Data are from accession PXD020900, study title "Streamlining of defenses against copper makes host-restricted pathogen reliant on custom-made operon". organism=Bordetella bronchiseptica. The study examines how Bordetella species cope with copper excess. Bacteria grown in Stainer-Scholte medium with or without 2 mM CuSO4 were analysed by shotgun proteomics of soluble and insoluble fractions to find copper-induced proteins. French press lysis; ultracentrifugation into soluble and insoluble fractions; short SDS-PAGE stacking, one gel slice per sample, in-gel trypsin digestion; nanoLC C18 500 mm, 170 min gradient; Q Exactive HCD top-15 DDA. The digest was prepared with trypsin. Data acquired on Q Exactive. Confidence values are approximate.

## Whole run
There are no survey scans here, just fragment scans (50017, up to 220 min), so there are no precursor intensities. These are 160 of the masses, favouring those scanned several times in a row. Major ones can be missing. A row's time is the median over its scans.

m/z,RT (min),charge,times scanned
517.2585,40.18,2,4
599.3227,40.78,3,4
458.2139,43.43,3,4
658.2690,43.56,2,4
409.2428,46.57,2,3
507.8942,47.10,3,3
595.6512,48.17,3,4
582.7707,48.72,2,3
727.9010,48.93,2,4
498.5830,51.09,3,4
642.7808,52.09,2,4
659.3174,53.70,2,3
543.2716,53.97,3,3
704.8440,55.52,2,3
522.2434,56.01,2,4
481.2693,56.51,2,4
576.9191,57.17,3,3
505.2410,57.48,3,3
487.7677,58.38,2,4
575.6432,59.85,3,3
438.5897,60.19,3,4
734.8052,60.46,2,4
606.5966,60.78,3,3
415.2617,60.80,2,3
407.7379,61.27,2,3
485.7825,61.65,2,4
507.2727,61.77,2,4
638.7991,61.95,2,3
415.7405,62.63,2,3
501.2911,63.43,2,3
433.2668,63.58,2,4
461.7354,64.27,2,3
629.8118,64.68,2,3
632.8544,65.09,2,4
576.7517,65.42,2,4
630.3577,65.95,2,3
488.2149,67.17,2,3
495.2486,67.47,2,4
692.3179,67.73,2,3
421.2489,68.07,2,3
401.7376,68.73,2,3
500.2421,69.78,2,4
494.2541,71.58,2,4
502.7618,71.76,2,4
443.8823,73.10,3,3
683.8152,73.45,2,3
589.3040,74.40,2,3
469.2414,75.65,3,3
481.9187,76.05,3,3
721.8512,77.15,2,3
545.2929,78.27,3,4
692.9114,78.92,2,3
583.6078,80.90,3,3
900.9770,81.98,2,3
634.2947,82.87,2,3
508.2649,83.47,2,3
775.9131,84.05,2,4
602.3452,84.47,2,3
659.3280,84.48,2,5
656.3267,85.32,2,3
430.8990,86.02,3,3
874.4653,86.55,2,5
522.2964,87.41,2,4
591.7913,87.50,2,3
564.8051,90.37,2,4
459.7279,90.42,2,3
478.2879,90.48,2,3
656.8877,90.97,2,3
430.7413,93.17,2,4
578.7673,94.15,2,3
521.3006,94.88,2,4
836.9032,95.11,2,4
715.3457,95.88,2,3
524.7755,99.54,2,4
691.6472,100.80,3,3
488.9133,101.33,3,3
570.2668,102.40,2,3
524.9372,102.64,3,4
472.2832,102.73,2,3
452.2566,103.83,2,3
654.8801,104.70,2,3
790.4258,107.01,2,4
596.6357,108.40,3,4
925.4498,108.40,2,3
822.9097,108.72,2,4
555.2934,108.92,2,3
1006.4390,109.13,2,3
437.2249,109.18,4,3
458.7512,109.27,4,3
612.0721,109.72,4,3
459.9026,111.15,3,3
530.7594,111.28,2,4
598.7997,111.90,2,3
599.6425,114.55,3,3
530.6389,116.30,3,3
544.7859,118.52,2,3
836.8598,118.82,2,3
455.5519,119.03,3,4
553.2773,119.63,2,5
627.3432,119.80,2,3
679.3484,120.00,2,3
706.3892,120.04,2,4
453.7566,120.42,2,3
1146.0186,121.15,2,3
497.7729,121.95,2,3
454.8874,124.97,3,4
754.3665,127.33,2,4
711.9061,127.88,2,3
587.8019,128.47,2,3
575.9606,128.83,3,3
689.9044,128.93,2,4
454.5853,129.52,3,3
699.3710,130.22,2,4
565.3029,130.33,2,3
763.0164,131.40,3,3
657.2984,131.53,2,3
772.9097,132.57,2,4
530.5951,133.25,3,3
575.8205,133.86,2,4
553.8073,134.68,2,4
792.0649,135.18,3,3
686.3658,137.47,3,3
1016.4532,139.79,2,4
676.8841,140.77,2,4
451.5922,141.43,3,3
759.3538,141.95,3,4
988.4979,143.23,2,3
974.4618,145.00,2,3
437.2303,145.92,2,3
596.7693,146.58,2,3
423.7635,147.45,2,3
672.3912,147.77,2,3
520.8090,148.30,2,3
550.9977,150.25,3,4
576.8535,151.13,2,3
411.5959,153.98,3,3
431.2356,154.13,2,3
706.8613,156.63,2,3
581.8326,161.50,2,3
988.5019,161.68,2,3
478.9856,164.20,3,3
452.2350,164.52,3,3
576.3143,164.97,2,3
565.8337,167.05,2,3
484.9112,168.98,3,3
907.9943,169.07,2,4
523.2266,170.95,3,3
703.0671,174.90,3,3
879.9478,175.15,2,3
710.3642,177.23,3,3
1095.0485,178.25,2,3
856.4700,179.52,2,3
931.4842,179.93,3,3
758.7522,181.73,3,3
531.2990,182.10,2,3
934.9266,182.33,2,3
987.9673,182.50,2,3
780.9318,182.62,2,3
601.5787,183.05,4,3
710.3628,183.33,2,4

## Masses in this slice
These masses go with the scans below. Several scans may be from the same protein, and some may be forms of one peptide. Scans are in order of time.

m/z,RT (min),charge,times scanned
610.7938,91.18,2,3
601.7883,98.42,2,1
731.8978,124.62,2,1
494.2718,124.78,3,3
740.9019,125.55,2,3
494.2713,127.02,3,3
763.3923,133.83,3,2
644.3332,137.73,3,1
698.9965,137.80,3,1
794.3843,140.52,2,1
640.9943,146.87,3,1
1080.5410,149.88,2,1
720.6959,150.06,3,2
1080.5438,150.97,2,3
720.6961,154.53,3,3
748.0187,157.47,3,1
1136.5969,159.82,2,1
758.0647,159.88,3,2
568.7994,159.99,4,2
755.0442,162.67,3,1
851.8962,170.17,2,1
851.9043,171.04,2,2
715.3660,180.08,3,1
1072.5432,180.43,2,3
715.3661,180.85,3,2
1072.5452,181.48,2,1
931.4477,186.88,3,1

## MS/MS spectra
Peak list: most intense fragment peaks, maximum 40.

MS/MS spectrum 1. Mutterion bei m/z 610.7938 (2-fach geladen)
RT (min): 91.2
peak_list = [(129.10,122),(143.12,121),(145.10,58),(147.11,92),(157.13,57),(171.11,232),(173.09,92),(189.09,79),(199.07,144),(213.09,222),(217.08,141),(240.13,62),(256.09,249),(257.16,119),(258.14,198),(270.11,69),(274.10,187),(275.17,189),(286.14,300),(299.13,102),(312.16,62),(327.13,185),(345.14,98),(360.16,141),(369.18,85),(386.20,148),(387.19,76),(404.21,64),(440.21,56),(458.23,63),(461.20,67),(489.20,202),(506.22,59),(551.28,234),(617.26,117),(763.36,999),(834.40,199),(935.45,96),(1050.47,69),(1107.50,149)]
Leading candidate: LGDTAPDFEQK
Certainty: confident, 99%
From: Redoxin (L490_3308, A0ABR4RAP8)
Identified fragments: 147.11 is y1+, 275.17 is y2+, 404.21 is y3+, 551.28 is y4+, 763.36 is y6+, 834.40 is y7+, 935.45 is y8+, 1050.47 is y9+, 1107.50 is y10+, 171.11 is b2+, 286.14 is b3+, 387.19 is b4+, 458.23 is b5+, 129.10 is y1-H2O+, 257.16 is y2-H2O+, 386.20 is y3-H2O+, 369.18 is b4-H2O+, 440.21 is b5-H2O+, 143.12 is a2+, 258.14 is a3+, 145.10 is TA-CO internal, 173.09 is TA internal, 189.09 is DT-CO internal, 199.07 is DT-H2O internal, 213.09 is PD internal, 217.08 is DT internal, 256.09 is GDT-H2O internal, 274.10 is GDT internal, 345.14 is GDTA internal, 360.16 is PDF internal, 489.20 is PDFE internal, 617.26 is PDFEQ internal

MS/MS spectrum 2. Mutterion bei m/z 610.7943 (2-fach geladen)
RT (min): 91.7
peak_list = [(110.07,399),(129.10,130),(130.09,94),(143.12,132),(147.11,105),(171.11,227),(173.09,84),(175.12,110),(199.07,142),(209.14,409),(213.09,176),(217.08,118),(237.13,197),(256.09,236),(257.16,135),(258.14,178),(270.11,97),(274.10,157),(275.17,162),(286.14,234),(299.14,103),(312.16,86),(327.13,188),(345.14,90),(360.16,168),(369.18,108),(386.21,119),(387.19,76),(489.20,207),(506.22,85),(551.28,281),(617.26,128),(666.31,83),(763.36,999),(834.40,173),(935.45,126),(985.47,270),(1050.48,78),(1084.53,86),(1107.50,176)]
The same precursor as scan 1. Recurring here: that scan's y1+, y2+, y4+, y6+, y7+, y8+, y9+ and y10+.
Leading candidate: LGDTAPDFEQK
Certainty: confident, 99%
From: Redoxin (L490_3308, A0ABR4RAP8)
Identified fragments: 147.11 is y1+, 275.17 is y2+, 551.28 is y4+, 666.31 is y5+, 763.36 is y6+, 834.40 is y7+, 935.45 is y8+, 1050.48 is y9+, 1107.50 is y10+, 171.11 is b2+, 286.14 is b3+, 387.19 is b4+, 129.10 is y1-H2O+, 130.09 is y1-NH3+, 257.16 is y2-H2O+, 386.21 is y3-H2O+, 369.18 is b4-H2O+, 143.12 is a2+, 258.14 is a3+, 173.09 is TA internal, 199.07 is DT-H2O internal, 213.09 is PD internal, 217.08 is DT internal, 256.09 is GDT-H2O internal, 274.10 is GDT internal, 345.14 is GDTA internal, 360.16 is PDF internal, 489.20 is PDFE internal, 617.26 is PDFEQ internal

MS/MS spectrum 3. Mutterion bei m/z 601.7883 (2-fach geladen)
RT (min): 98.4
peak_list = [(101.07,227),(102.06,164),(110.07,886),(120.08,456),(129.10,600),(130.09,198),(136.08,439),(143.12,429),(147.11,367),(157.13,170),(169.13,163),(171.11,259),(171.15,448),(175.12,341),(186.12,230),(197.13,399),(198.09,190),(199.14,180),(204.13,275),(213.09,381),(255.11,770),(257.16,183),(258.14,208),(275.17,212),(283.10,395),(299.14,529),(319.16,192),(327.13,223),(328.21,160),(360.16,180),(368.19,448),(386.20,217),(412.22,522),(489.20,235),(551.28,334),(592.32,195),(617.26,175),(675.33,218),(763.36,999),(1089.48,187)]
Relative to scan 1, the neutral mass is about 18.01 Da lighter. Shared peaks include scan 1's b2+, y1+, y2+, y4+ and y6+. Moved by the same mass: scan 1's y10+ to 1089.48.
Leading candidate: LGD[Dehydrated]TAPDFEQK
Certainty: leaning, 80%
Other contenders: LGDT[Dehydrated]APDFEQK (doubtful, 10%)
Localization is not certain.
From: Redoxin (L490_3308, A0ABR4RAP8)
Identified fragments (first sequence): 147.11 is y1+, 275.17 is y2+, 551.28 is y4+, 763.36 is y6+, 1089.48 is y10+, 171.11 is b2+, 129.10 is y1-H2O+, 130.09 is y1-NH3+, 257.16 is y2-H2O+, 258.14 is y2-NH3+, 386.20 is y3-H2O+, 143.12 is a2+, 327.13 is GD[Dehydrated]TA internal, 360.16 is PDF internal, 489.20 is PDFE internal, 617.26 is PDFEQ internal, 101.07 is imm Q, 102.06 is imm E, 120.08 is imm F

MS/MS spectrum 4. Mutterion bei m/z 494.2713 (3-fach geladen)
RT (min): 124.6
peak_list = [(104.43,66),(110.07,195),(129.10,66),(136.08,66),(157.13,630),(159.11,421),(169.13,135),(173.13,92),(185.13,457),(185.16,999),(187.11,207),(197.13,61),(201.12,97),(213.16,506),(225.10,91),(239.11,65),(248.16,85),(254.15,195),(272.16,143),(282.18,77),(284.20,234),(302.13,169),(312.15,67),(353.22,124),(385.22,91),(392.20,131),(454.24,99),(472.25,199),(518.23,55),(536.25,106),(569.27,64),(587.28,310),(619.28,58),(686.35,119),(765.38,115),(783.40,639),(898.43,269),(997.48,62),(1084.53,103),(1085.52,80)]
Leading candidate: VLALSVDPVDSHTK
Certainty: confident, 99%
From: Redoxin (L490_3308, A0ABR4RAP8)
Identified fragments: 248.16 is y2+, 385.22 is y3+, 472.25 is y4+, 587.28 is y5+, 686.35 is y6+, 783.40 is y7+, 392.20 is y7++, 898.43 is y8+, 997.48 is y9+, 1084.53 is y10+, 213.16 is b2+, 284.20 is b3+, 129.10 is y1-H2O+, 454.24 is y4-H2O+, 569.27 is y5-H2O+, 765.38 is y7-H2O+, 185.16 is a2+, 157.13 is LA-CO internal, 159.11 is SV-CO internal, 169.13 is PV-CO internal, 173.13 is LS-CO internal, 185.13 is LA internal, 187.11 is SV internal, 197.13 is PV internal, 201.12 is LS internal, 225.10 is SH internal, 239.11 is HT internal, 254.15 is ALS-H2O internal, 272.16 is ALS internal, 302.13 is SVD internal, 312.15 is VDP internal, 536.25 is PVDSH internal, 110.07 is imm H

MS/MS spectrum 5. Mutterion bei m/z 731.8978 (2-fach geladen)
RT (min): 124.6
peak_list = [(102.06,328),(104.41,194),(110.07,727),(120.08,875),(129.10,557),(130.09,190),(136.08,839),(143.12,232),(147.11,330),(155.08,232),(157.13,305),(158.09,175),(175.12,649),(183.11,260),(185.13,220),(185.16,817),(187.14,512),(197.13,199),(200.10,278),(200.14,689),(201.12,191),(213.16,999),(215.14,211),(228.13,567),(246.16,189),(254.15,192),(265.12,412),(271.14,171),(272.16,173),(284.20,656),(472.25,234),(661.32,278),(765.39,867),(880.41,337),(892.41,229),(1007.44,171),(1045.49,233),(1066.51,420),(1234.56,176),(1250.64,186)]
Relative to scan 4, the neutral mass is about 18.01 Da lighter. Shared peaks include that scan's b2+, b3+ and y4+. Shifted by that mass: scan 4's y7+ to 765.39, y8+ to 880.41, y10+ to 1066.51.
Leading candidate: VLALSVDPVD[Dehydrated]SHTK
Certainty: fairly confident, 85%
From: Redoxin (L490_3308, A0ABR4RAP8)
Identified fragments: 147.11 is y1+, 472.25 is y4+, 765.39 is y7+, 880.41 is y8+, 1066.51 is y10+, 1250.64 is y12+, 213.16 is b2+, 284.20 is b3+, 129.10 is y1-H2O+, 130.09 is y1-NH3+, 185.16 is a2+, 254.15 is ALS-H2O internal, 272.16 is ALS internal, 110.07 is imm H

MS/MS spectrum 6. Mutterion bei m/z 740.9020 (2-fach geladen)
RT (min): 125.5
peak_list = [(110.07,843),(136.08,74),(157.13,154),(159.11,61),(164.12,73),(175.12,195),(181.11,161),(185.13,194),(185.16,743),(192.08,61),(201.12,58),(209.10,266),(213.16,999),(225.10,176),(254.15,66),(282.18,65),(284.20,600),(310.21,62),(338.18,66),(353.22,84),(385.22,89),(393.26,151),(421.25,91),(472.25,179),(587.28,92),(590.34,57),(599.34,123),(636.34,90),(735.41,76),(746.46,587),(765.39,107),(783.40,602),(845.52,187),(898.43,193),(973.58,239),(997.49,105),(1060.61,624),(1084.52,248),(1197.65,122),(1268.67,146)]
Same neutral mass as scan 4, at another charge. Shared peaks include that scan's b3+, y3+, y4+, y5+, y7+, y8+, y9+ and y10+.
Leading candidate: VLALSVDPVDSHTK
Certainty: confident, 99%
From: Redoxin (L490_3308, A0ABR4RAP8)
Identified fragments: 385.22 is y3+, 472.25 is y4+, 587.28 is y5+, 783.40 is y7+, 898.43 is y8+, 997.49 is y9+, 1084.52 is y10+, 213.16 is b2+, 284.20 is b3+, 765.39 is y7-H2O+, 185.16 is a2+, 157.13 is LA-CO internal, 185.13 is LA internal, 201.12 is LS internal, 225.10 is SH internal, 110.07 is imm H
Looks chimeric with: VLAHSQVPVLVYR, charge 2, m/z 740.93; its peaks: 175.12 is y1+, 338.18 is y2+, 421.25 is b4+, 636.34 is b6+, 735.41 is b7+, 746.46 is y6+, 845.52 is y7+, 973.58 is y8+, 1060.61 is y9+

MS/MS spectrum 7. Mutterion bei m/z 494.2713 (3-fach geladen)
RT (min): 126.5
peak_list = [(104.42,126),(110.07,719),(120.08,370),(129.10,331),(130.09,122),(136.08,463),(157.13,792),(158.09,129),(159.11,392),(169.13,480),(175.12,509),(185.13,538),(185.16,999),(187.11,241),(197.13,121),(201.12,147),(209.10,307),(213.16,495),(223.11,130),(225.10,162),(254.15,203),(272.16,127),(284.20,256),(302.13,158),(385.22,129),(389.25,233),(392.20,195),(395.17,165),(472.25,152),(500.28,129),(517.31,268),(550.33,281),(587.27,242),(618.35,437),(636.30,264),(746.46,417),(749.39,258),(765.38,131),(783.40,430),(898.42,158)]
The same precursor as scan 4, but 2 min later. Shared peaks include scan 4's b2+, b3+, y3+, y4+, y5+, y7+, y7++ and y8+.
Leading candidate: VLALSVDPVDSHTK
Certainty: confident, 99%
From: Redoxin (L490_3308, A0ABR4RAP8)
Identified fragments: 385.22 is y3+, 472.25 is y4+, 587.27 is y5+, 783.40 is y7+, 392.20 is y7++, 898.42 is y8+, 213.16 is b2+, 284.20 is b3+, 129.10 is y1-H2O+, 130.09 is y1-NH3+, 765.38 is y7-H2O+, 185.16 is a2+, 254.15 is ALS-H2O internal, 272.16 is ALS internal, 302.13 is SVD internal, 110.07 is imm H
Looks chimeric with: LQAHADLLTQTLR, charge 3, m/z 493.95; its peaks: 175.12 is y1+, 389.25 is y3+, 517.31 is y4+, 618.35 is y5+, 749.39 is b7+

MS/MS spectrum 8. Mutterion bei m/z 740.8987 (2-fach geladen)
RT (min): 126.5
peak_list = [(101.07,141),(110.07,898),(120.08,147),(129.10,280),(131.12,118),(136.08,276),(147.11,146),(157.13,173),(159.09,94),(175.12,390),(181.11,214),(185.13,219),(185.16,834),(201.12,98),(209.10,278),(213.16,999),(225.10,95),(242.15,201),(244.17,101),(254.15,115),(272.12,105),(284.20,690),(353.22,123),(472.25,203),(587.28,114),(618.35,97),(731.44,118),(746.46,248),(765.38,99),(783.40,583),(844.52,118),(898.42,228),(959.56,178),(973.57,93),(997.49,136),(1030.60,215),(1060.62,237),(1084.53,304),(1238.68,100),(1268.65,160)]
Same precursor as scan 6. The peaks in common include that scan's b2+, b3+, y4+, y5+, y7+, y8+, y9+ and y10+.
Leading candidate: VLALSVDPVDSHTK
Certainty: fairly confident, 90%
From: Redoxin (L490_3308, A0ABR4RAP8)
Identified fragments: 147.11 is y1+, 472.25 is y4+, 587.28 is y5+, 783.40 is y7+, 898.42 is y8+, 997.49 is y9+, 1084.53 is y10+, 1268.65 is y12+, 213.16 is b2+, 284.20 is b3+, 129.10 is y1-H2O+, 765.38 is y7-H2O+, 185.16 is a2+, 157.13 is LA-CO internal, 185.13 is LA internal, 201.12 is LS internal, 225.10 is SH internal, 110.07 is imm H
Looks chimeric with: LQAHADLLTQTLR, charge 2, m/z 740.42; its peaks: 175.12 is y1+, 242.15 is b2+, 618.35 is y5+, 731.44 is y6+, 844.52 is y7+, 1238.68 is y11+

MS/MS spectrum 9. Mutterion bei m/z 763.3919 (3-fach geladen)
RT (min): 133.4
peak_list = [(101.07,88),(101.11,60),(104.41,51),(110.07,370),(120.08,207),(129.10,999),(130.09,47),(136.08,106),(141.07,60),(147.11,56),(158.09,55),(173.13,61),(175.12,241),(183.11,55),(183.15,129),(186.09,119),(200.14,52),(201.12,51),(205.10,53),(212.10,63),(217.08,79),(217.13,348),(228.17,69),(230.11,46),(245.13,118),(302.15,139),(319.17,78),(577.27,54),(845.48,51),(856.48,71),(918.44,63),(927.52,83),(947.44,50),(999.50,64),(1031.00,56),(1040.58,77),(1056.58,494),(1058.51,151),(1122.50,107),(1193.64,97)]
Leading candidate: KVSELYDM[Oxidation]IHPNANATLTVR
Certainty: fairly confident, 90%
From: Redoxin (L490_3308, A0ABR4RAP8)
Identified fragments: 175.12 is y1+, 845.48 is y8+, 1056.58 is y10+, 1193.64 is y11+, 1031.00 is y18++, 228.17 is b2+, 158.09 is y1-NH3+, 101.11 is a1+, 110.07 is imm H, 136.08 is imm Y

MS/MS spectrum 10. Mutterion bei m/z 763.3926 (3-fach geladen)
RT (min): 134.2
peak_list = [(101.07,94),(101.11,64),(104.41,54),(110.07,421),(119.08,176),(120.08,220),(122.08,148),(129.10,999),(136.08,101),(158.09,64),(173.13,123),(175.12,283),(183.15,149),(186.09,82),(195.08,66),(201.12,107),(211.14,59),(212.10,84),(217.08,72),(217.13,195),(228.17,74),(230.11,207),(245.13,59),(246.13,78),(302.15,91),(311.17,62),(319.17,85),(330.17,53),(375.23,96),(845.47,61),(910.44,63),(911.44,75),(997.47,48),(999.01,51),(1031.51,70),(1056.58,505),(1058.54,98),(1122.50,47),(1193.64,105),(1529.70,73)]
The same precursor as scan 9. Shared peaks include that scan's b2+, y1+, y8+, y10+ and y11+.
Leading candidate: KVSELYDM[Oxidation]IHPNANATLTVR
Certainty: fairly confident, 90%
From: Redoxin (L490_3308, A0ABR4RAP8)
Identified fragments: 175.12 is y1+, 375.23 is y3+, 845.47 is y8+, 1056.58 is y10+, 1193.64 is y11+, 228.17 is b2+, 158.09 is y1-NH3+, 211.14 is b2-NH3+, 101.11 is a1+, 330.17 is SEL internal, 110.07 is imm H, 136.08 is imm Y

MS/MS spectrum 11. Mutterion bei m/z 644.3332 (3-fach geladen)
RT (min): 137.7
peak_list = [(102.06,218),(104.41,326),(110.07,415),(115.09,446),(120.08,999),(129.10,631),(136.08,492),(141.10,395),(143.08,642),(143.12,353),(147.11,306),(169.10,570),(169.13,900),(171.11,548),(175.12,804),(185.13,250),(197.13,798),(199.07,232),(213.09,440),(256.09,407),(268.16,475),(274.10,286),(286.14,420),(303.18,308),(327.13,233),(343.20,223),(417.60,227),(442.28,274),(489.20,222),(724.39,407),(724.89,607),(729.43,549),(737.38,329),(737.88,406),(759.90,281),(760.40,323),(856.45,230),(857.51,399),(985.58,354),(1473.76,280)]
Against scan 2, this peptide measures about 710.40 Da heavier. Shared peaks include scan 2's b2+ and b3+. Moved by the same mass: that scan's y1+ to 857.51 (y8+ here), y2+ to 985.58 (y9+ here), y6+ to 1473.76 (y13+ here).
Leading candidate: LGDTAPDFEQKSSIGPLR
Certainty: fairly confident, 90%
From: Redoxin (L490_3308, A0ABR4RAP8)
Identified fragments: 175.12 is y1+, 442.28 is y4+, 729.43 is y7+, 857.51 is y8+, 985.58 is y9+, 1473.76 is y13+, 737.38 is y13++, 171.11 is b2+, 286.14 is b3+, 143.12 is a2+, 256.09 is GDT-H2O internal, 268.16 is IGP internal, 274.10 is GDT internal, 489.20 is PDFE internal, 102.06 is imm E, 120.08 is imm F, 737.88 is y13++ M+1

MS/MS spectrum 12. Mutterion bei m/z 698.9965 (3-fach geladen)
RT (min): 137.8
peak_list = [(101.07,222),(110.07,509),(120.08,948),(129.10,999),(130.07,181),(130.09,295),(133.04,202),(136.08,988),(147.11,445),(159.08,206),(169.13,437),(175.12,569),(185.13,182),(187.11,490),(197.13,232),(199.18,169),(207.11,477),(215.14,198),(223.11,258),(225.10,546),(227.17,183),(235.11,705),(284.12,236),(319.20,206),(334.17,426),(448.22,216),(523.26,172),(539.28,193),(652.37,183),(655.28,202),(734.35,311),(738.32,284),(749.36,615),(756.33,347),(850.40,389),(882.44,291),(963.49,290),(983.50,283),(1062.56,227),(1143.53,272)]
Leading candidate: SHPADFTPVC[Carbamidomethyl]TTELGYTAK
Certainty: confident, 99%
From: Redoxin (L490_3308, A0ABR4RAP8)
Identified fragments: 147.11 is y1+, 319.20 is y3+, 539.28 is y5+, 652.37 is y6+, 983.50 is y9+, 1143.53 is y10+, 225.10 is b2+, 655.28 is b6+, 756.33 is b7+, 129.10 is y1-H2O+, 130.09 is y1-NH3+, 738.32 is b7-H2O+, 284.12 is PAD internal, 334.17 is LGY internal, 110.07 is imm H, 120.08 is imm F, 133.04 is imm C(cam), 136.08 is imm Y

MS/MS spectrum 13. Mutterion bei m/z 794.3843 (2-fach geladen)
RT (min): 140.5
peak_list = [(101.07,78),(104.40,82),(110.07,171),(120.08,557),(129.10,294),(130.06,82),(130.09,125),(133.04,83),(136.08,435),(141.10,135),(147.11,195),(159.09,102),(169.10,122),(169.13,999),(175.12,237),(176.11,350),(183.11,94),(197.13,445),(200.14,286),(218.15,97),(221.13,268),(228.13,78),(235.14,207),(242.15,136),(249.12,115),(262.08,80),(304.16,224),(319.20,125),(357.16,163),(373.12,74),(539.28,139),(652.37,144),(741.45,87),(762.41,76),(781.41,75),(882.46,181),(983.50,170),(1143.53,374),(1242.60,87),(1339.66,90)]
Against scan 12, this peptide measures about 507.21 Da lighter. Shared peaks include that scan's y1+, y3+, y5+, y6+, y9+ and y10+. Shifted by that mass: scan 12's b7+ to 249.12 (b2+ here).
Leading candidate: FTPVC[Carbamidomethyl]TTELGYTAK
Certainty: confident, 99%
From: Redoxin (L490_3308, A0ABR4RAP8)
Identified fragments: 147.11 is y1+, 218.15 is y2+, 319.20 is y3+, 539.28 is y5+, 652.37 is y6+, 781.41 is y7+, 882.46 is y8+, 983.50 is y9+, 1143.53 is y10+, 1242.60 is y11+, 1339.66 is y12+, 249.12 is b2+, 129.10 is y1-H2O+, 130.09 is y1-NH3+, 200.14 is y2-H2O+, 221.13 is a2+, 169.13 is PV-CO internal, 197.13 is PV internal, 262.08 is C[Carbamidomethyl]T internal, 357.16 is PVC[Carbamidomethyl] internal, 120.08 is imm F, 133.04 is imm C(cam), 136.08 is imm Y

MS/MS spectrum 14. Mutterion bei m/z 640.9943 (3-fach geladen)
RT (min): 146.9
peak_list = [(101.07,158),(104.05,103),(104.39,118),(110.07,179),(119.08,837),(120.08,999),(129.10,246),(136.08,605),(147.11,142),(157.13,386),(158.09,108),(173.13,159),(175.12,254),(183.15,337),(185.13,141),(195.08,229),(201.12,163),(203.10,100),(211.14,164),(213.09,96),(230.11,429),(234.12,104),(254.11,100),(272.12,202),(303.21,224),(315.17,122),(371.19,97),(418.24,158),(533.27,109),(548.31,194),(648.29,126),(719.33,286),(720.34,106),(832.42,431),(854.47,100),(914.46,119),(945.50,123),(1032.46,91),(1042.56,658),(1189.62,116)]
Leading candidate: TQSTTVNFPILADDDRK
Certainty: confident, 99%
From: Redoxin (L490_3308, A0ABR4RAP8)
Identified fragments: 147.11 is y1+, 303.21 is y2+, 418.24 is y3+, 533.27 is y4+, 648.29 is y5+, 719.33 is y6+, 832.42 is y7+, 945.50 is y8+, 1042.56 is y9+, 1189.62 is y10+, 230.11 is b2+, 129.10 is y1-H2O+, 213.09 is b2-NH3+, 157.13 is LA-CO internal, 173.13 is TV-CO internal, 183.15 is PI-CO internal, 185.13 is LA internal, 201.12 is TV internal, 203.10 is TT internal, 211.14 is PI internal, 315.17 is TVN internal, 101.07 is imm Q, 120.08 is imm F

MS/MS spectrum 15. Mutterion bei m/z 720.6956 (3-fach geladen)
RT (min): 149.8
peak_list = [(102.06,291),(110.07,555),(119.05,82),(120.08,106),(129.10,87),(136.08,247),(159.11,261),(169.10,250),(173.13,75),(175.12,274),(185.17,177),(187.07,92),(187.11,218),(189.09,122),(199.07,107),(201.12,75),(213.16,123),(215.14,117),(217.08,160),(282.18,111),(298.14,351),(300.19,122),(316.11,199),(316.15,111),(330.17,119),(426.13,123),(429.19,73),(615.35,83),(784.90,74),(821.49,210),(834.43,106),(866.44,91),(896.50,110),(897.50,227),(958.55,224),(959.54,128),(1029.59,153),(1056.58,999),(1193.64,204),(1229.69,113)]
Relative to scan 9, this peptide measures about 128.09 Da lighter. Shared peaks include scan 9's y1+, y10+ and y11+.
Leading candidate: VSELYDM[Oxidation]IHPNANATLTVR
Certainty: fairly confident, 90%
From: Redoxin (L490_3308, A0ABR4RAP8)
Identified fragments: 175.12 is y1+, 959.54 is y9+, 1056.58 is y10+, 1193.64 is y11+, 784.90 is y14++, 866.44 is y15++, 187.11 is b2+, 316.15 is b3+, 834.43 is y15-CH4SO++, 169.10 is b2-H2O+, 298.14 is b3-H2O+, 159.11 is a2+, 173.13 is TV-CO internal, 189.09 is SE-CO internal, 199.07 is SE-H2O internal, 201.12 is TV internal, 215.14 is TL internal, 217.08 is SE internal, 330.17 is SEL internal, 426.13 is YDM[Oxidation] internal, 102.06 is imm E, 110.07 is imm H, 136.08 is imm Y
Looks chimeric with: VLSLAHTAVLVYR, charge 2, m/z 721.43; its peaks: 213.16 is b2+, 300.19 is b3+, 821.49 is y7+, 958.55 is y8+, 1029.59 is y9+

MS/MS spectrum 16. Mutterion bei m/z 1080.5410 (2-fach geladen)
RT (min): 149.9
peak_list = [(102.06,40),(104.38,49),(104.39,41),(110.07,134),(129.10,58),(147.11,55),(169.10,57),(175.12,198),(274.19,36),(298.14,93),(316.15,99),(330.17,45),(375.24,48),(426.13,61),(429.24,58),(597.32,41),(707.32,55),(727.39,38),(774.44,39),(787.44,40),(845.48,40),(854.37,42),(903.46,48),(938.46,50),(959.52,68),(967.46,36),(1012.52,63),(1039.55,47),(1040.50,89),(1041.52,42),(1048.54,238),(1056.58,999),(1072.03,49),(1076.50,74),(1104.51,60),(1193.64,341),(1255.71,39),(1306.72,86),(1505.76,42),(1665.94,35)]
The same neutral mass as scan 15, in a different charge state and at about the same time. Recurring here: that scan's b3+, y1+, y9+, y10+ and y11+.
Leading candidate: VSELYDM[Oxidation]IHPNANATLTVR
Certainty: confident, 99%
From: Redoxin (L490_3308, A0ABR4RAP8)
Identified fragments: 175.12 is y1+, 274.19 is y2+, 375.24 is y3+, 774.44 is y7+, 845.48 is y8+, 959.52 is y9+, 1056.58 is y10+, 1193.64 is y11+, 597.32 is y11++, 1306.72 is y12+, 727.39 is y13++, 316.15 is b3+, 429.24 is b4+, 707.32 is b6+, 854.37 is b7+, 967.46 is b8+, 1104.51 is b9+, 1039.55 is y10-NH3+, 169.10 is b2-H2O+, 298.14 is b3-H2O+, 1040.50 is b9-CH4SO+, 1076.50 is a9+, 1048.54 is parent-CH4SO++, 1072.03 is parent-NH3++, 330.17 is SEL internal, 426.13 is YDM[Oxidation] internal, 102.06 is imm E, 110.07 is imm H

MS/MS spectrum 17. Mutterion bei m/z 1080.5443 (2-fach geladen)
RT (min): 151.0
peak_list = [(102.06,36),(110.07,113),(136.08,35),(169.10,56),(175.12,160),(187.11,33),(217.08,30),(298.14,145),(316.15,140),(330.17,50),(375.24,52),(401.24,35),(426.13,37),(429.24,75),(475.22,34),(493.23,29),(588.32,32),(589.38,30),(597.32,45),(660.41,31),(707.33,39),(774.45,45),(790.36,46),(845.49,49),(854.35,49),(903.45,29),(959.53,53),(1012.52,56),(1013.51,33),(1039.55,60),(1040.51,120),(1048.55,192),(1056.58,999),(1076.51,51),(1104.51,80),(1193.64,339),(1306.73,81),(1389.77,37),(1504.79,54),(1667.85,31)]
Same precursor as scan 16. Shared peaks include that scan's y3+, y7+, y8+, y9+, y10+, y11+, y11++ and y12+.
Leading candidate: VSELYDM[Oxidation]IHPNANATLTVR
Certainty: confident, 99%
From: Redoxin (L490_3308, A0ABR4RAP8)
Identified fragments: 175.12 is y1+, 375.24 is y3+, 589.38 is y5+, 660.41 is y6+, 774.45 is y7+, 845.49 is y8+, 959.53 is y9+, 1056.58 is y10+, 1193.64 is y11+, 597.32 is y11++, 1306.73 is y12+, 187.11 is b2+, 316.15 is b3+, 429.24 is b4+, 707.33 is b6+, 854.35 is b7+, 1104.51 is b9+, 1039.55 is y10-NH3+, 588.32 is y11-H2O++, 1504.79 is y14-CH4SO+, 1667.85 is y15-CH4SO+, 169.10 is b2-H2O+, 298.14 is b3-H2O+, 790.36 is b7-CH4SO+, 903.45 is b8-CH4SO+, 401.24 is a4+, 1076.51 is a9+, 1048.55 is parent-CH4SO++, 217.08 is SE internal, 330.17 is SEL internal, 426.13 is YDM[Oxidation] internal, 493.23 is SELY internal, 102.06 is imm E, 110.07 is imm H, 136.08 is imm Y

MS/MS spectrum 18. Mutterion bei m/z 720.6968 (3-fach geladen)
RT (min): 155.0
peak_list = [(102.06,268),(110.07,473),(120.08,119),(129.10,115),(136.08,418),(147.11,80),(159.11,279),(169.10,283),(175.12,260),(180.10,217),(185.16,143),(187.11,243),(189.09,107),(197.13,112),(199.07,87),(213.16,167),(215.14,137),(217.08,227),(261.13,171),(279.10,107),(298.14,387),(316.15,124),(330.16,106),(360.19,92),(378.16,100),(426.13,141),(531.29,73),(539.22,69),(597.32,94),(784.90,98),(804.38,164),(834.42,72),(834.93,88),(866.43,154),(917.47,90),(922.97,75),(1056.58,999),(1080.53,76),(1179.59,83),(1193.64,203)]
The same neutral mass as scan 16, at another charge, but 5 min later. Shared peaks include that scan's b3+, y1+, y10+, y11+ and y11++.
Leading candidate: VSELYDM[Oxidation]IHPNANATLTVR
Certainty: fairly confident, 90%
From: Redoxin (L490_3308, A0ABR4RAP8)
Identified fragments: 175.12 is y1+, 1056.58 is y10+, 1193.64 is y11+, 597.32 is y11++, 784.90 is y14++, 866.43 is y15++, 922.97 is y16++, 187.11 is b2+, 316.15 is b3+, 169.10 is b2-H2O+, 298.14 is b3-H2O+, 159.11 is a2+, 189.09 is SE-CO internal, 197.13 is TL-H2O internal, 199.07 is SE-H2O internal, 215.14 is TL internal, 217.08 is SE internal, 261.13 is M[Oxidation]I internal, 279.10 is YD internal, 330.16 is SEL internal, 426.13 is YDM[Oxidation] internal, 539.22 is LYDM[Oxidation] internal, 102.06 is imm E, 110.07 is imm H, 136.08 is imm Y

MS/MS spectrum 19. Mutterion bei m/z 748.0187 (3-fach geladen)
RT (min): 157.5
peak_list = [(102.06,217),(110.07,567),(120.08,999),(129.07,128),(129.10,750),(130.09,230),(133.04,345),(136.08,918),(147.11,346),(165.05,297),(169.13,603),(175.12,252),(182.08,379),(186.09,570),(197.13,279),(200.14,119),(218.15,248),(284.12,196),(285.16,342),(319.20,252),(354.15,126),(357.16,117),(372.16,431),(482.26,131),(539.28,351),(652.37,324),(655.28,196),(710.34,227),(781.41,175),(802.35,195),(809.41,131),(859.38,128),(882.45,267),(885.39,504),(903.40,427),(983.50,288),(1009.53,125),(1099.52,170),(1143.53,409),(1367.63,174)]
Relative to scan 12, this peptide measures about 147.07 Da heavier. The peaks in common include scan 12's y1+, y3+, y5+, y6+, y9+ and y10+. Moved by the same mass: that scan's b2+ to 372.16 (b3+ here), b6+ to 802.35 (b7+ here), b7+ to 903.40 (b8+ here).
Leading candidate: FSHPADFTPVC[Carbamidomethyl]TTELGYTAK
Certainty: confident, 99%
From: Redoxin (L490_3308, A0ABR4RAP8)
Identified fragments: 147.11 is y1+, 218.15 is y2+, 319.20 is y3+, 482.26 is y4+, 539.28 is y5+, 652.37 is y6+, 781.41 is y7+, 882.45 is y8+, 983.50 is y9+, 1143.53 is y10+, 372.16 is b3+, 655.28 is b6+, 802.35 is b7+, 903.40 is b8+, 1099.52 is b10+, 129.10 is y1-H2O+, 130.09 is y1-NH3+, 200.14 is y2-H2O+, 354.15 is b3-H2O+, 885.39 is b8-H2O+, 169.13 is PV-CO internal, 197.13 is PV internal, 284.12 is PAD internal, 357.16 is PVC[Carbamidomethyl] internal, 102.06 is imm E, 110.07 is imm H, 120.08 is imm F, 133.04 is imm C(cam), 136.08 is imm Y

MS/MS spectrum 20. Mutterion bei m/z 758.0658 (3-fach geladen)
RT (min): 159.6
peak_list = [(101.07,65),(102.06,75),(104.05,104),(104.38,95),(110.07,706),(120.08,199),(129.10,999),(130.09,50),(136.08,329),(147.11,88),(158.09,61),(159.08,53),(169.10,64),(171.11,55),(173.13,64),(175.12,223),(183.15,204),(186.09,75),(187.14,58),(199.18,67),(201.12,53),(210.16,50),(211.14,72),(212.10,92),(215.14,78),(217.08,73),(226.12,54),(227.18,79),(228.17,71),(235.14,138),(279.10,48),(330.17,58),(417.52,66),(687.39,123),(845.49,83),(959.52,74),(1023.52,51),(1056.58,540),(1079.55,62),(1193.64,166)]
Against scan 9, the neutral mass is about 15.98 Da lighter. The peaks in common include that scan's b2+, y1+, y8+, y10+ and y11+.
Leading candidate: KVSELYDMIHPNANATLTVR
Certainty: fairly confident, 90%
From: Redoxin (L490_3308, A0ABR4RAP8)
Identified fragments: 175.12 is y1+, 845.49 is y8+, 959.52 is y9+, 1056.58 is y10+, 1193.64 is y11+, 228.17 is b2+, 1079.55 is b9+, 158.09 is y1-NH3+, 210.16 is b2-H2O+, 211.14 is b2-NH3+, 173.13 is TV-CO internal, 186.09 is NA internal, 187.14 is TL-CO internal, 201.12 is TV internal, 212.10 is PN internal, 215.14 is TL internal, 217.08 is SE internal, 279.10 is YD internal, 330.17 is SEL internal, 102.06 is imm E, 104.05 is imm M, 110.07 is imm H, 136.08 is imm Y

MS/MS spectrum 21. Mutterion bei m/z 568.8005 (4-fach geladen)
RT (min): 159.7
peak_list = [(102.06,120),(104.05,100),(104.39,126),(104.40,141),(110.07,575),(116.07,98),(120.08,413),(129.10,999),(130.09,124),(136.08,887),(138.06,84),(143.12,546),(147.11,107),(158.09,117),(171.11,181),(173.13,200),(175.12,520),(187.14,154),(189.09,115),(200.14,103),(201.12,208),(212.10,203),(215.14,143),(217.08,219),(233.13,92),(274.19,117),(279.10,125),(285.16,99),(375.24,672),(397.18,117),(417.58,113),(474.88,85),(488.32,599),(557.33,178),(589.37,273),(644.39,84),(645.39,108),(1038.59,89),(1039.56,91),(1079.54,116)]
Against scan 17, the neutral mass is about 112.10 Da heavier. Recurring here: scan 17's y1+, y3+ and y5+.
Leading candidate: KVSELYDMIHPNANATLTVR
Certainty: fairly confident, 90%
From: Redoxin (L490_3308, A0ABR4RAP8)
Identified fragments: 175.12 is y1+, 274.19 is y2+, 375.24 is y3+, 488.32 is y4+, 589.37 is y5+, 557.33 is b5+, 1079.54 is b9+, 158.09 is y1-NH3+, 1039.56 is y10-NH3+, 173.13 is TV-CO internal, 187.14 is TL-CO internal, 189.09 is SE-CO internal, 201.12 is TV internal, 212.10 is PN internal, 215.14 is TL internal, 217.08 is SE internal, 279.10 is YD internal, 397.18 is PNAN internal, 102.06 is imm E, 104.05 is imm M, 110.07 is imm H, 136.08 is imm Y

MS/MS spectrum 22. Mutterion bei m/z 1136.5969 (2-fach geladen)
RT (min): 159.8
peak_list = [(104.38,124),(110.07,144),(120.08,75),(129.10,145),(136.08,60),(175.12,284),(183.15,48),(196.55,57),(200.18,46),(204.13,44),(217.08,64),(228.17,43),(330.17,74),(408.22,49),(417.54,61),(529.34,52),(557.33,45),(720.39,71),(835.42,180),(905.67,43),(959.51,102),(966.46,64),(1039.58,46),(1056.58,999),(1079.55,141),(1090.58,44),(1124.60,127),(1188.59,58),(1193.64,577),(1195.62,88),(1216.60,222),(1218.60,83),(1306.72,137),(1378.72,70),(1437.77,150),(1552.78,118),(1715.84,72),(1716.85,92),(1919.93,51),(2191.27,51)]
The same neutral mass as scan 20, in a different charge state and at about the same time. Recurring here: that scan's b2+, b9+, y1+, y9+, y10+ and y11+.
Leading candidate: KVSELYDMIHPNANATLTVR
Certainty: fairly confident, 90%
From: Redoxin (L490_3308, A0ABR4RAP8)
Identified fragments: 175.12 is y1+, 959.51 is y9+, 1056.58 is y10+, 1193.64 is y11+, 1306.72 is y12+, 1437.77 is y13+, 1552.78 is y14+, 1715.84 is y15+, 228.17 is b2+, 557.33 is b5+, 720.39 is b6+, 835.42 is b7+, 966.46 is b8+, 1079.55 is b9+, 1216.60 is b10+, 200.18 is a2+, 529.34 is a5+, 217.08 is SE internal, 330.17 is SEL internal, 110.07 is imm H, 136.08 is imm Y, 1716.85 is y15+ M+1

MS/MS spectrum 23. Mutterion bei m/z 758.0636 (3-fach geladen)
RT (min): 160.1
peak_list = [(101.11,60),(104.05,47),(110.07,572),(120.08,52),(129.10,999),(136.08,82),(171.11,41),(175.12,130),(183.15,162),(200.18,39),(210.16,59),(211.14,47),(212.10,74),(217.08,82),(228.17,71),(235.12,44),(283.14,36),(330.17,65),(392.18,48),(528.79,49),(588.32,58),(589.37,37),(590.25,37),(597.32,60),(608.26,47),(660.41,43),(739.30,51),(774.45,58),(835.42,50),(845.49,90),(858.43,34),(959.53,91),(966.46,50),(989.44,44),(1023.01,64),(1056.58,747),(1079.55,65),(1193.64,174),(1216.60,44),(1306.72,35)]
The same neutral mass as scan 21, at another charge and at about the same time. Shared peaks include that scan's b9+, y1+ and y5+.
Leading candidate: KVSELYDMIHPNANATLTVR
Certainty: confident, 99%
From: Redoxin (L490_3308, A0ABR4RAP8)
Identified fragments: 175.12 is y1+, 589.37 is y5+, 660.41 is y6+, 774.45 is y7+, 845.49 is y8+, 959.53 is y9+, 1056.58 is y10+, 528.79 is y10++, 1193.64 is y11+, 597.32 is y11++, 1306.72 is y12+, 858.43 is y15++, 1023.01 is y18++, 228.17 is b2+, 835.42 is b7+, 966.46 is b8+, 1079.55 is b9+, 1216.60 is b10+, 588.32 is y11-H2O++, 210.16 is b2-H2O+, 211.14 is b2-NH3+, 101.11 is a1+, 200.18 is a2+, 212.10 is PN internal, 217.08 is SE internal, 235.12 is HP internal, 283.14 is PNA internal, 330.17 is SEL internal, 392.18 is LYD internal, 104.05 is imm M, 110.07 is imm H, 136.08 is imm Y

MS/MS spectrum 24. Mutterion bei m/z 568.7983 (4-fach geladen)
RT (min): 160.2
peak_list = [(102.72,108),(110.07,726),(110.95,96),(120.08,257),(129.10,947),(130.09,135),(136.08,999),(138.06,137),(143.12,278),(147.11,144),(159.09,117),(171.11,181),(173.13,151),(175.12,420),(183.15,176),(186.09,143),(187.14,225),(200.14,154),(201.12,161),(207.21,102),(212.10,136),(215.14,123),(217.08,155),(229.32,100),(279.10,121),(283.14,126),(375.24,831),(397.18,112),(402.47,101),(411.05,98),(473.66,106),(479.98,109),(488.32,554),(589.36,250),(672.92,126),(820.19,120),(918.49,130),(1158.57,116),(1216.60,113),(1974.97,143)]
Same neutral mass as scan 23, in a different charge state and at about the same time. The peaks in common include scan 23's b10+, y1+ and y5+.
Leading candidate: KVSELYDMIHPNANATLTVR
Certainty: fairly confident, 90%
From: Redoxin (L490_3308, A0ABR4RAP8)
Identified fragments: 175.12 is y1+, 375.24 is y3+, 488.32 is y4+, 589.36 is y5+, 1216.60 is b10+, 173.13 is TV-CO internal, 186.09 is NA internal, 187.14 is TL-CO internal, 201.12 is TV internal, 212.10 is PN internal, 215.14 is TL internal, 217.08 is SE internal, 279.10 is YD internal, 283.14 is PNA internal, 397.18 is PNAN internal, 110.07 is imm H, 136.08 is imm Y

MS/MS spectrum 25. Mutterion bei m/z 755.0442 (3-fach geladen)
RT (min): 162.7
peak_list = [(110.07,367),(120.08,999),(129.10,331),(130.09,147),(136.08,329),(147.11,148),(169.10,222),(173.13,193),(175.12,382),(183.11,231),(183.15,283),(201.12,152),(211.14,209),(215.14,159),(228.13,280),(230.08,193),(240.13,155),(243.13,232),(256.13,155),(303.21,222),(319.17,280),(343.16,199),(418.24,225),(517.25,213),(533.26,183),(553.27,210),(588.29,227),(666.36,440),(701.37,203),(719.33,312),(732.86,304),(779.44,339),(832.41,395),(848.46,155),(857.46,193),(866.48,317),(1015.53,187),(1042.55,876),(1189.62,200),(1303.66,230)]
Relative to scan 14, this peptide measures about 342.15 Da heavier. The peaks in common include that scan's y1+, y2+, y3+, y4+, y6+, y7+, y9+ and y10+.
Leading candidate: INDTQSTTVNFPILADDDRK
Certainty: confident, 99%
From: Redoxin (L490_3308, A0ABR4RAP8)
Identified fragments: 147.11 is y1+, 303.21 is y2+, 418.24 is y3+, 533.26 is y4+, 719.33 is y6+, 832.41 is y7+, 1042.55 is y9+, 1189.62 is y10+, 1303.66 is y11+, 228.13 is b2+, 343.16 is b3+, 129.10 is y1-H2O+, 130.09 is y1-NH3+, 120.08 is imm F

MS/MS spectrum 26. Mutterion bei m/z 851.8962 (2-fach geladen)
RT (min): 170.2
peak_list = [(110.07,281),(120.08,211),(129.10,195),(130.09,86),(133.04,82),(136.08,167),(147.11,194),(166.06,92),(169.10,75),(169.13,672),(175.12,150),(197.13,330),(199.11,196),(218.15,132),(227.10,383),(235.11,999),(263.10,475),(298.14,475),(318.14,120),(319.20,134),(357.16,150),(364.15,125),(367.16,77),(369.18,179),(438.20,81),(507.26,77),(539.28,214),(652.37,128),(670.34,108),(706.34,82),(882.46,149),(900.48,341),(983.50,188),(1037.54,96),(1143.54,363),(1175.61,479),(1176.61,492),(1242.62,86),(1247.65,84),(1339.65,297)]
Against scan 13, the neutral mass is about 115.02 Da heavier. Shared peaks include that scan's y3+, y5+, y6+, y8+, y9+, y10+, y11+ and y12+. Shifted by that mass: scan 13's b2+ to 364.15 (b3+ here).
Leading candidate: DFTPVC[Carbamidomethyl]TTELGYTAK
Certainty: fairly confident, 90%
From: Redoxin (L490_3308, A0ABR4RAP8)
Identified fragments: 147.11 is y1+, 218.15 is y2+, 319.20 is y3+, 539.28 is y5+, 652.37 is y6+, 882.46 is y8+, 983.50 is y9+, 1143.54 is y10+, 1242.62 is y11+, 1339.65 is y12+, 670.34 is y12++, 263.10 is b2+, 364.15 is b3+, 129.10 is y1-H2O+, 130.09 is y1-NH3+, 235.11 is a2+, 169.13 is PV-CO internal, 197.13 is PV internal, 199.11 is TP internal, 357.16 is PVC[Carbamidomethyl] internal, 120.08 is imm F, 133.04 is imm C(cam), 136.08 is imm Y

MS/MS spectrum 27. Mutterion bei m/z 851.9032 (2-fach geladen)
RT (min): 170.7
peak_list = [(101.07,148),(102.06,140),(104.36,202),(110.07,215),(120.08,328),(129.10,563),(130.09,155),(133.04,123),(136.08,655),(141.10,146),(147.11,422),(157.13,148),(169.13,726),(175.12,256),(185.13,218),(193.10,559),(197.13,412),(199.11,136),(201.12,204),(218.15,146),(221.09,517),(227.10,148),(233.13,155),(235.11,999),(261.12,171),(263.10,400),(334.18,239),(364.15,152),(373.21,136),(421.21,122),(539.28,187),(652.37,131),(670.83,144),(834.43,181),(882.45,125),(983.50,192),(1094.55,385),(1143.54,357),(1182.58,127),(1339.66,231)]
The same precursor as scan 26. The peaks in common include that scan's y1+, y2+, y5+, y6+, y8+, y9+, y10+ and y12+.
Leading candidate: DFTPVC[Carbamidomethyl]TTELGYTAK
Certainty: confident, 99%
From: Redoxin (L490_3308, A0ABR4RAP8)
Identified fragments: 147.11 is y1+, 218.15 is y2+, 539.28 is y5+, 652.37 is y6+, 882.45 is y8+, 983.50 is y9+, 1143.54 is y10+, 1339.66 is y12+, 263.10 is b2+, 364.15 is b3+, 129.10 is y1-H2O+, 130.09 is y1-NH3+, 201.12 is y2-NH3+, 235.11 is a2+, 169.13 is PV-CO internal, 193.10 is GY-CO internal, 197.13 is PV internal, 199.11 is TP internal, 221.09 is GY internal, 334.18 is LGY internal, 102.06 is imm E, 120.08 is imm F, 133.04 is imm C(cam), 136.08 is imm Y

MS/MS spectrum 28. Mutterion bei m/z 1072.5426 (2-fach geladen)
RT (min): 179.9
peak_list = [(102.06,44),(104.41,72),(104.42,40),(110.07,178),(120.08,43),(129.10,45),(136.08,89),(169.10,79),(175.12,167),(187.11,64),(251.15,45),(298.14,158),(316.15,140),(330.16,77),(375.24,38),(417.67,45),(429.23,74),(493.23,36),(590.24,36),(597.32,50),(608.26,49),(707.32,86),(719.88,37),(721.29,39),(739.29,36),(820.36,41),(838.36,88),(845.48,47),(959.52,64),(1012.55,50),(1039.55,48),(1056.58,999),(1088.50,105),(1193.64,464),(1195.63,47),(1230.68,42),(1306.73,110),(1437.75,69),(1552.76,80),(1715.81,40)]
Against scan 15, the neutral mass is about 15.99 Da lighter. Recurring here: that scan's b2+, b3+, y1+, y9+, y10+ and y11+.
Leading candidate: VSELYDMIHPNANATLTVR
Certainty: confident, 99%
From: Redoxin (L490_3308, A0ABR4RAP8)
Identified fragments: 175.12 is y1+, 375.24 is y3+, 845.48 is y8+, 959.52 is y9+, 1056.58 is y10+, 1193.64 is y11+, 597.32 is y11++, 1306.73 is y12+, 1437.75 is y13+, 1552.76 is y14+, 187.11 is b2+, 316.15 is b3+, 429.23 is b4+, 707.32 is b6+, 838.36 is b7+, 1088.50 is b9+, 1039.55 is y10-NH3+, 169.10 is b2-H2O+, 298.14 is b3-H2O+, 820.36 is b7-H2O+, 251.15 is IH internal, 330.16 is SEL internal, 493.23 is SELY internal, 102.06 is imm E, 110.07 is imm H, 136.08 is imm Y

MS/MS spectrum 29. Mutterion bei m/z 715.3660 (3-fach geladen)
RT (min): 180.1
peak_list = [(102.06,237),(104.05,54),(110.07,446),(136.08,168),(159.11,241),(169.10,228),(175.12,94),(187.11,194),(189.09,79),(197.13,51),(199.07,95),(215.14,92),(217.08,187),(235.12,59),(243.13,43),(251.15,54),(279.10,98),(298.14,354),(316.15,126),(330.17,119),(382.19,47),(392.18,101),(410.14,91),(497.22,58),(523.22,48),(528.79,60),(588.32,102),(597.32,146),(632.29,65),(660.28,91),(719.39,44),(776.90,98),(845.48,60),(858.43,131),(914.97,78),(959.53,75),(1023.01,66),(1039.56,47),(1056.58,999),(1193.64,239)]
The same neutral mass as scan 28, in a different charge state and at about the same time. Shared peaks include that scan's b2+, b3+, y1+, y8+, y9+, y10+, y11+ and y11++.
Leading candidate: VSELYDMIHPNANATLTVR
Certainty: confident, 99%
From: Redoxin (L490_3308, A0ABR4RAP8)
Identified fragments: 175.12 is y1+, 845.48 is y8+, 959.53 is y9+, 1056.58 is y10+, 528.79 is y10++, 1193.64 is y11+, 597.32 is y11++, 719.39 is y13++, 776.90 is y14++, 858.43 is y15++, 914.97 is y16++, 1023.01 is y18++, 187.11 is b2+, 316.15 is b3+, 1039.56 is y10-NH3+, 588.32 is y11-H2O++, 169.10 is b2-H2O+, 298.14 is b3-H2O+, 159.11 is a2+, 189.09 is SE-CO internal, 197.13 is TL-H2O internal, 199.07 is SE-H2O internal, 215.14 is TL internal, 217.08 is SE internal, 235.12 is HP internal, 243.13 is EL internal, 251.15 is IH internal, 279.10 is YD internal, 330.17 is SEL internal, 382.19 is MIH internal, 392.18 is LYD internal, 410.14 is YDM internal, 497.22 is DMIH internal, 523.22 is LYDM internal, 102.06 is imm E, 104.05 is imm M, 110.07 is imm H, 136.08 is imm Y

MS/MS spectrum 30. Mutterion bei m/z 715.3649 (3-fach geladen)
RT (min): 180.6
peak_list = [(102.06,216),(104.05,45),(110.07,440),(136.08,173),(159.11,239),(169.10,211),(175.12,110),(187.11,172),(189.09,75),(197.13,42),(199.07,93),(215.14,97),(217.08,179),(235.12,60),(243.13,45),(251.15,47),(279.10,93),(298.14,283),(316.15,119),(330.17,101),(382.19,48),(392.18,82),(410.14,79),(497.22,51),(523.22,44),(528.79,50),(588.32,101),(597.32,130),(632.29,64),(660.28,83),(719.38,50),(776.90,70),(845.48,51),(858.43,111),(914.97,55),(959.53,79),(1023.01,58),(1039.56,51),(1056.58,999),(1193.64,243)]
The same neutral mass as scan 28, in a different charge state. Recurring here: scan 28's b2+, b3+, y1+, y8+, y9+, y10+, y11+ and y11++.
Leading candidate: VSELYDMIHPNANATLTVR
Certainty: confident, 99%
From: Redoxin (L490_3308, A0ABR4RAP8)
Identified fragments: 175.12 is y1+, 845.48 is y8+, 959.53 is y9+, 1056.58 is y10+, 528.79 is y10++, 1193.64 is y11+, 597.32 is y11++, 719.38 is y13++, 776.90 is y14++, 858.43 is y15++, 914.97 is y16++, 1023.01 is y18++, 187.11 is b2+, 316.15 is b3+, 1039.56 is y10-NH3+, 588.32 is y11-H2O++, 169.10 is b2-H2O+, 298.14 is b3-H2O+, 159.11 is a2+, 189.09 is SE-CO internal, 197.13 is TL-H2O internal, 199.07 is SE-H2O internal, 215.14 is TL internal, 217.08 is SE internal, 235.12 is HP internal, 243.13 is EL internal, 251.15 is IH internal, 279.10 is YD internal, 330.17 is SEL internal, 382.19 is MIH internal, 392.18 is LYD internal, 410.14 is YDM internal, 497.22 is DMIH internal, 523.22 is LYDM internal, 102.06 is imm E, 104.05 is imm M, 110.07 is imm H, 136.08 is imm Y

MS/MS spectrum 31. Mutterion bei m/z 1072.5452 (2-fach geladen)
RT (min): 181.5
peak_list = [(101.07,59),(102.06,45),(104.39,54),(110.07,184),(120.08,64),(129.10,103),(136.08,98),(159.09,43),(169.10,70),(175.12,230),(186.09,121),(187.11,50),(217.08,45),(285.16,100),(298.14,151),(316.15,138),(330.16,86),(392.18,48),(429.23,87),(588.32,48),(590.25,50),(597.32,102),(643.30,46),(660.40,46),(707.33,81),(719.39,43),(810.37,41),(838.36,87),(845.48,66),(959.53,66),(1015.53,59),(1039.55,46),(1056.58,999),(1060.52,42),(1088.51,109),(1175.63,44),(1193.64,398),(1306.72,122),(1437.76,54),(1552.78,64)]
The same neutral mass as scan 29, in a different charge state. Shared peaks include that scan's b3+, y1+, y8+, y9+, y10+, y11+, y11++ and y13++.
Leading candidate: VSELYDMIHPNANATLTVR
Certainty: confident, 99%
From: Redoxin (L490_3308, A0ABR4RAP8)
Identified fragments: 175.12 is y1+, 660.40 is y6+, 845.48 is y8+, 959.53 is y9+, 1056.58 is y10+, 1193.64 is y11+, 597.32 is y11++, 1306.72 is y12+, 1437.76 is y13+, 719.39 is y13++, 1552.78 is y14+, 187.11 is b2+, 316.15 is b3+, 429.23 is b4+, 707.33 is b6+, 838.36 is b7+, 1088.51 is b9+, 1039.55 is y10-NH3+, 1175.63 is y11-H2O+, 588.32 is y11-H2O++, 169.10 is b2-H2O+, 298.14 is b3-H2O+, 810.37 is a7+, 1060.52 is a9+, 186.09 is NA internal, 217.08 is SE internal, 330.16 is SEL internal, 392.18 is LYD internal, 102.06 is imm E, 110.07 is imm H, 136.08 is imm Y

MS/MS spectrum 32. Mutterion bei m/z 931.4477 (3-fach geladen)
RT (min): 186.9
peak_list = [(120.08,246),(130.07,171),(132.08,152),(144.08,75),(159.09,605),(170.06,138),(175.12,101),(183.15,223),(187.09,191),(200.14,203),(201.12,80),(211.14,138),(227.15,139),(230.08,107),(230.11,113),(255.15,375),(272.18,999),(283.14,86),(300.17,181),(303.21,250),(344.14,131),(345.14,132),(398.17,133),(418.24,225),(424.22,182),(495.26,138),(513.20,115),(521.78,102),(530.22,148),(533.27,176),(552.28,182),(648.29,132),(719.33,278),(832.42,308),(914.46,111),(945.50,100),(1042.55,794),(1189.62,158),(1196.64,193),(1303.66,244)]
Compared with scan 25, the neutral mass is about 529.21 Da heavier. Shared peaks include that scan's y2+, y3+, y4+, y6+, y7+, y9+, y10+ and y11+.
Leading candidate: WIDDINDTQSTTVNFPILADDDRK
Certainty: confident, 99%
From: Redoxin (L490_3308, A0ABR4RAP8)
Identified fragments: 303.21 is y2+, 418.24 is y3+, 533.27 is y4+, 648.29 is y5+, 719.33 is y6+, 832.42 is y7+, 945.50 is y8+, 1042.55 is y9+, 521.78 is y9++, 1189.62 is y10+, 1303.66 is y11+, 300.17 is b2+, 530.22 is b4+, 272.18 is a2+, 183.15 is PI-CO internal, 201.12 is TV internal, 211.14 is PI internal, 230.08 is ND internal, 230.11 is TQ internal, 344.14 is IDD internal, 345.14 is DTQ internal, 120.08 is imm F, 159.09 is imm W

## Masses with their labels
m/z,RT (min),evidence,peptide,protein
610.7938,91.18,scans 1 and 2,LGDTAPDFEQK,Redoxin (A0ABR4RAP8)
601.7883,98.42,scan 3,LGD[Dehydrated]TAPDFEQK (site uncertain),Redoxin (A0ABR4RAP8)
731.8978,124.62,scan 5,VLALSVDPVD[Dehydrated]SHTK,Redoxin (A0ABR4RAP8)
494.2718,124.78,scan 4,VLALSVDPVDSHTK,Redoxin (A0ABR4RAP8)
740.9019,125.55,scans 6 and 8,VLALSVDPVDSHTK,Redoxin (A0ABR4RAP8)
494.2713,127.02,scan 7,VLALSVDPVDSHTK,Redoxin (A0ABR4RAP8)
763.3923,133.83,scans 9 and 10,KVSELYDM[Oxidation]IHPNANATLTVR,Redoxin (A0ABR4RAP8)
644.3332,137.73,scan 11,LGDTAPDFEQKSSIGPLR,Redoxin (A0ABR4RAP8)
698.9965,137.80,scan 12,SHPADFTPVC[Carbamidomethyl]TTELGYTAK,Redoxin (A0ABR4RAP8)
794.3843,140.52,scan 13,FTPVC[Carbamidomethyl]TTELGYTAK,Redoxin (A0ABR4RAP8)
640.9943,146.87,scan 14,TQSTTVNFPILADDDRK,Redoxin (A0ABR4RAP8)
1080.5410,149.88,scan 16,VSELYDM[Oxidation]IHPNANATLTVR,Redoxin (A0ABR4RAP8)
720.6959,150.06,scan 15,VSELYDM[Oxidation]IHPNANATLTVR,Redoxin (A0ABR4RAP8)
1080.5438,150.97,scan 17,VSELYDM[Oxidation]IHPNANATLTVR,Redoxin (A0ABR4RAP8)
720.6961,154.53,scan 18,VSELYDM[Oxidation]IHPNANATLTVR,Redoxin (A0ABR4RAP8)
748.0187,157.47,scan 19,FSHPADFTPVC[Carbamidomethyl]TTELGYTAK,Redoxin (A0ABR4RAP8)
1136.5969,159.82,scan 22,KVSELYDMIHPNANATLTVR,Redoxin (A0ABR4RAP8)
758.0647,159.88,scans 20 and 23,KVSELYDMIHPNANATLTVR,Redoxin (A0ABR4RAP8)
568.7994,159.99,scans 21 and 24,KVSELYDMIHPNANATLTVR,Redoxin (A0ABR4RAP8)
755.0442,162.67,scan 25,INDTQSTTVNFPILADDDRK,Redoxin (A0ABR4RAP8)
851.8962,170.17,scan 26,DFTPVC[Carbamidomethyl]TTELGYTAK,Redoxin (A0ABR4RAP8)
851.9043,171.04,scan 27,DFTPVC[Carbamidomethyl]TTELGYTAK,Redoxin (A0ABR4RAP8)
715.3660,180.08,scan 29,VSELYDMIHPNANATLTVR,Redoxin (A0ABR4RAP8)
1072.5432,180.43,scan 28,VSELYDMIHPNANATLTVR,Redoxin (A0ABR4RAP8)
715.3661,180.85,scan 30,VSELYDMIHPNANATLTVR,Redoxin (A0ABR4RAP8)
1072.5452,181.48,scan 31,VSELYDMIHPNANATLTVR,Redoxin (A0ABR4RAP8)
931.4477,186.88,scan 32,WIDDINDTQSTTVNFPILADDDRK,Redoxin (A0ABR4RAP8)

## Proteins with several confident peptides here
- Scans 1, 2, 3, 4, 5, 6, 7, 8, 9, 10, 11, 12, 13, 14, 15, 16, 17, 18, 19, 20, 21, 22, 23, 24, 25, 26, 27, 28, 29, 30, 31 and 32: 12 peptides of Redoxin (L490_3308, A0ABR4RAP8). These scans cover residues 6-23, 36-55 and 67-123 of its 213 residues.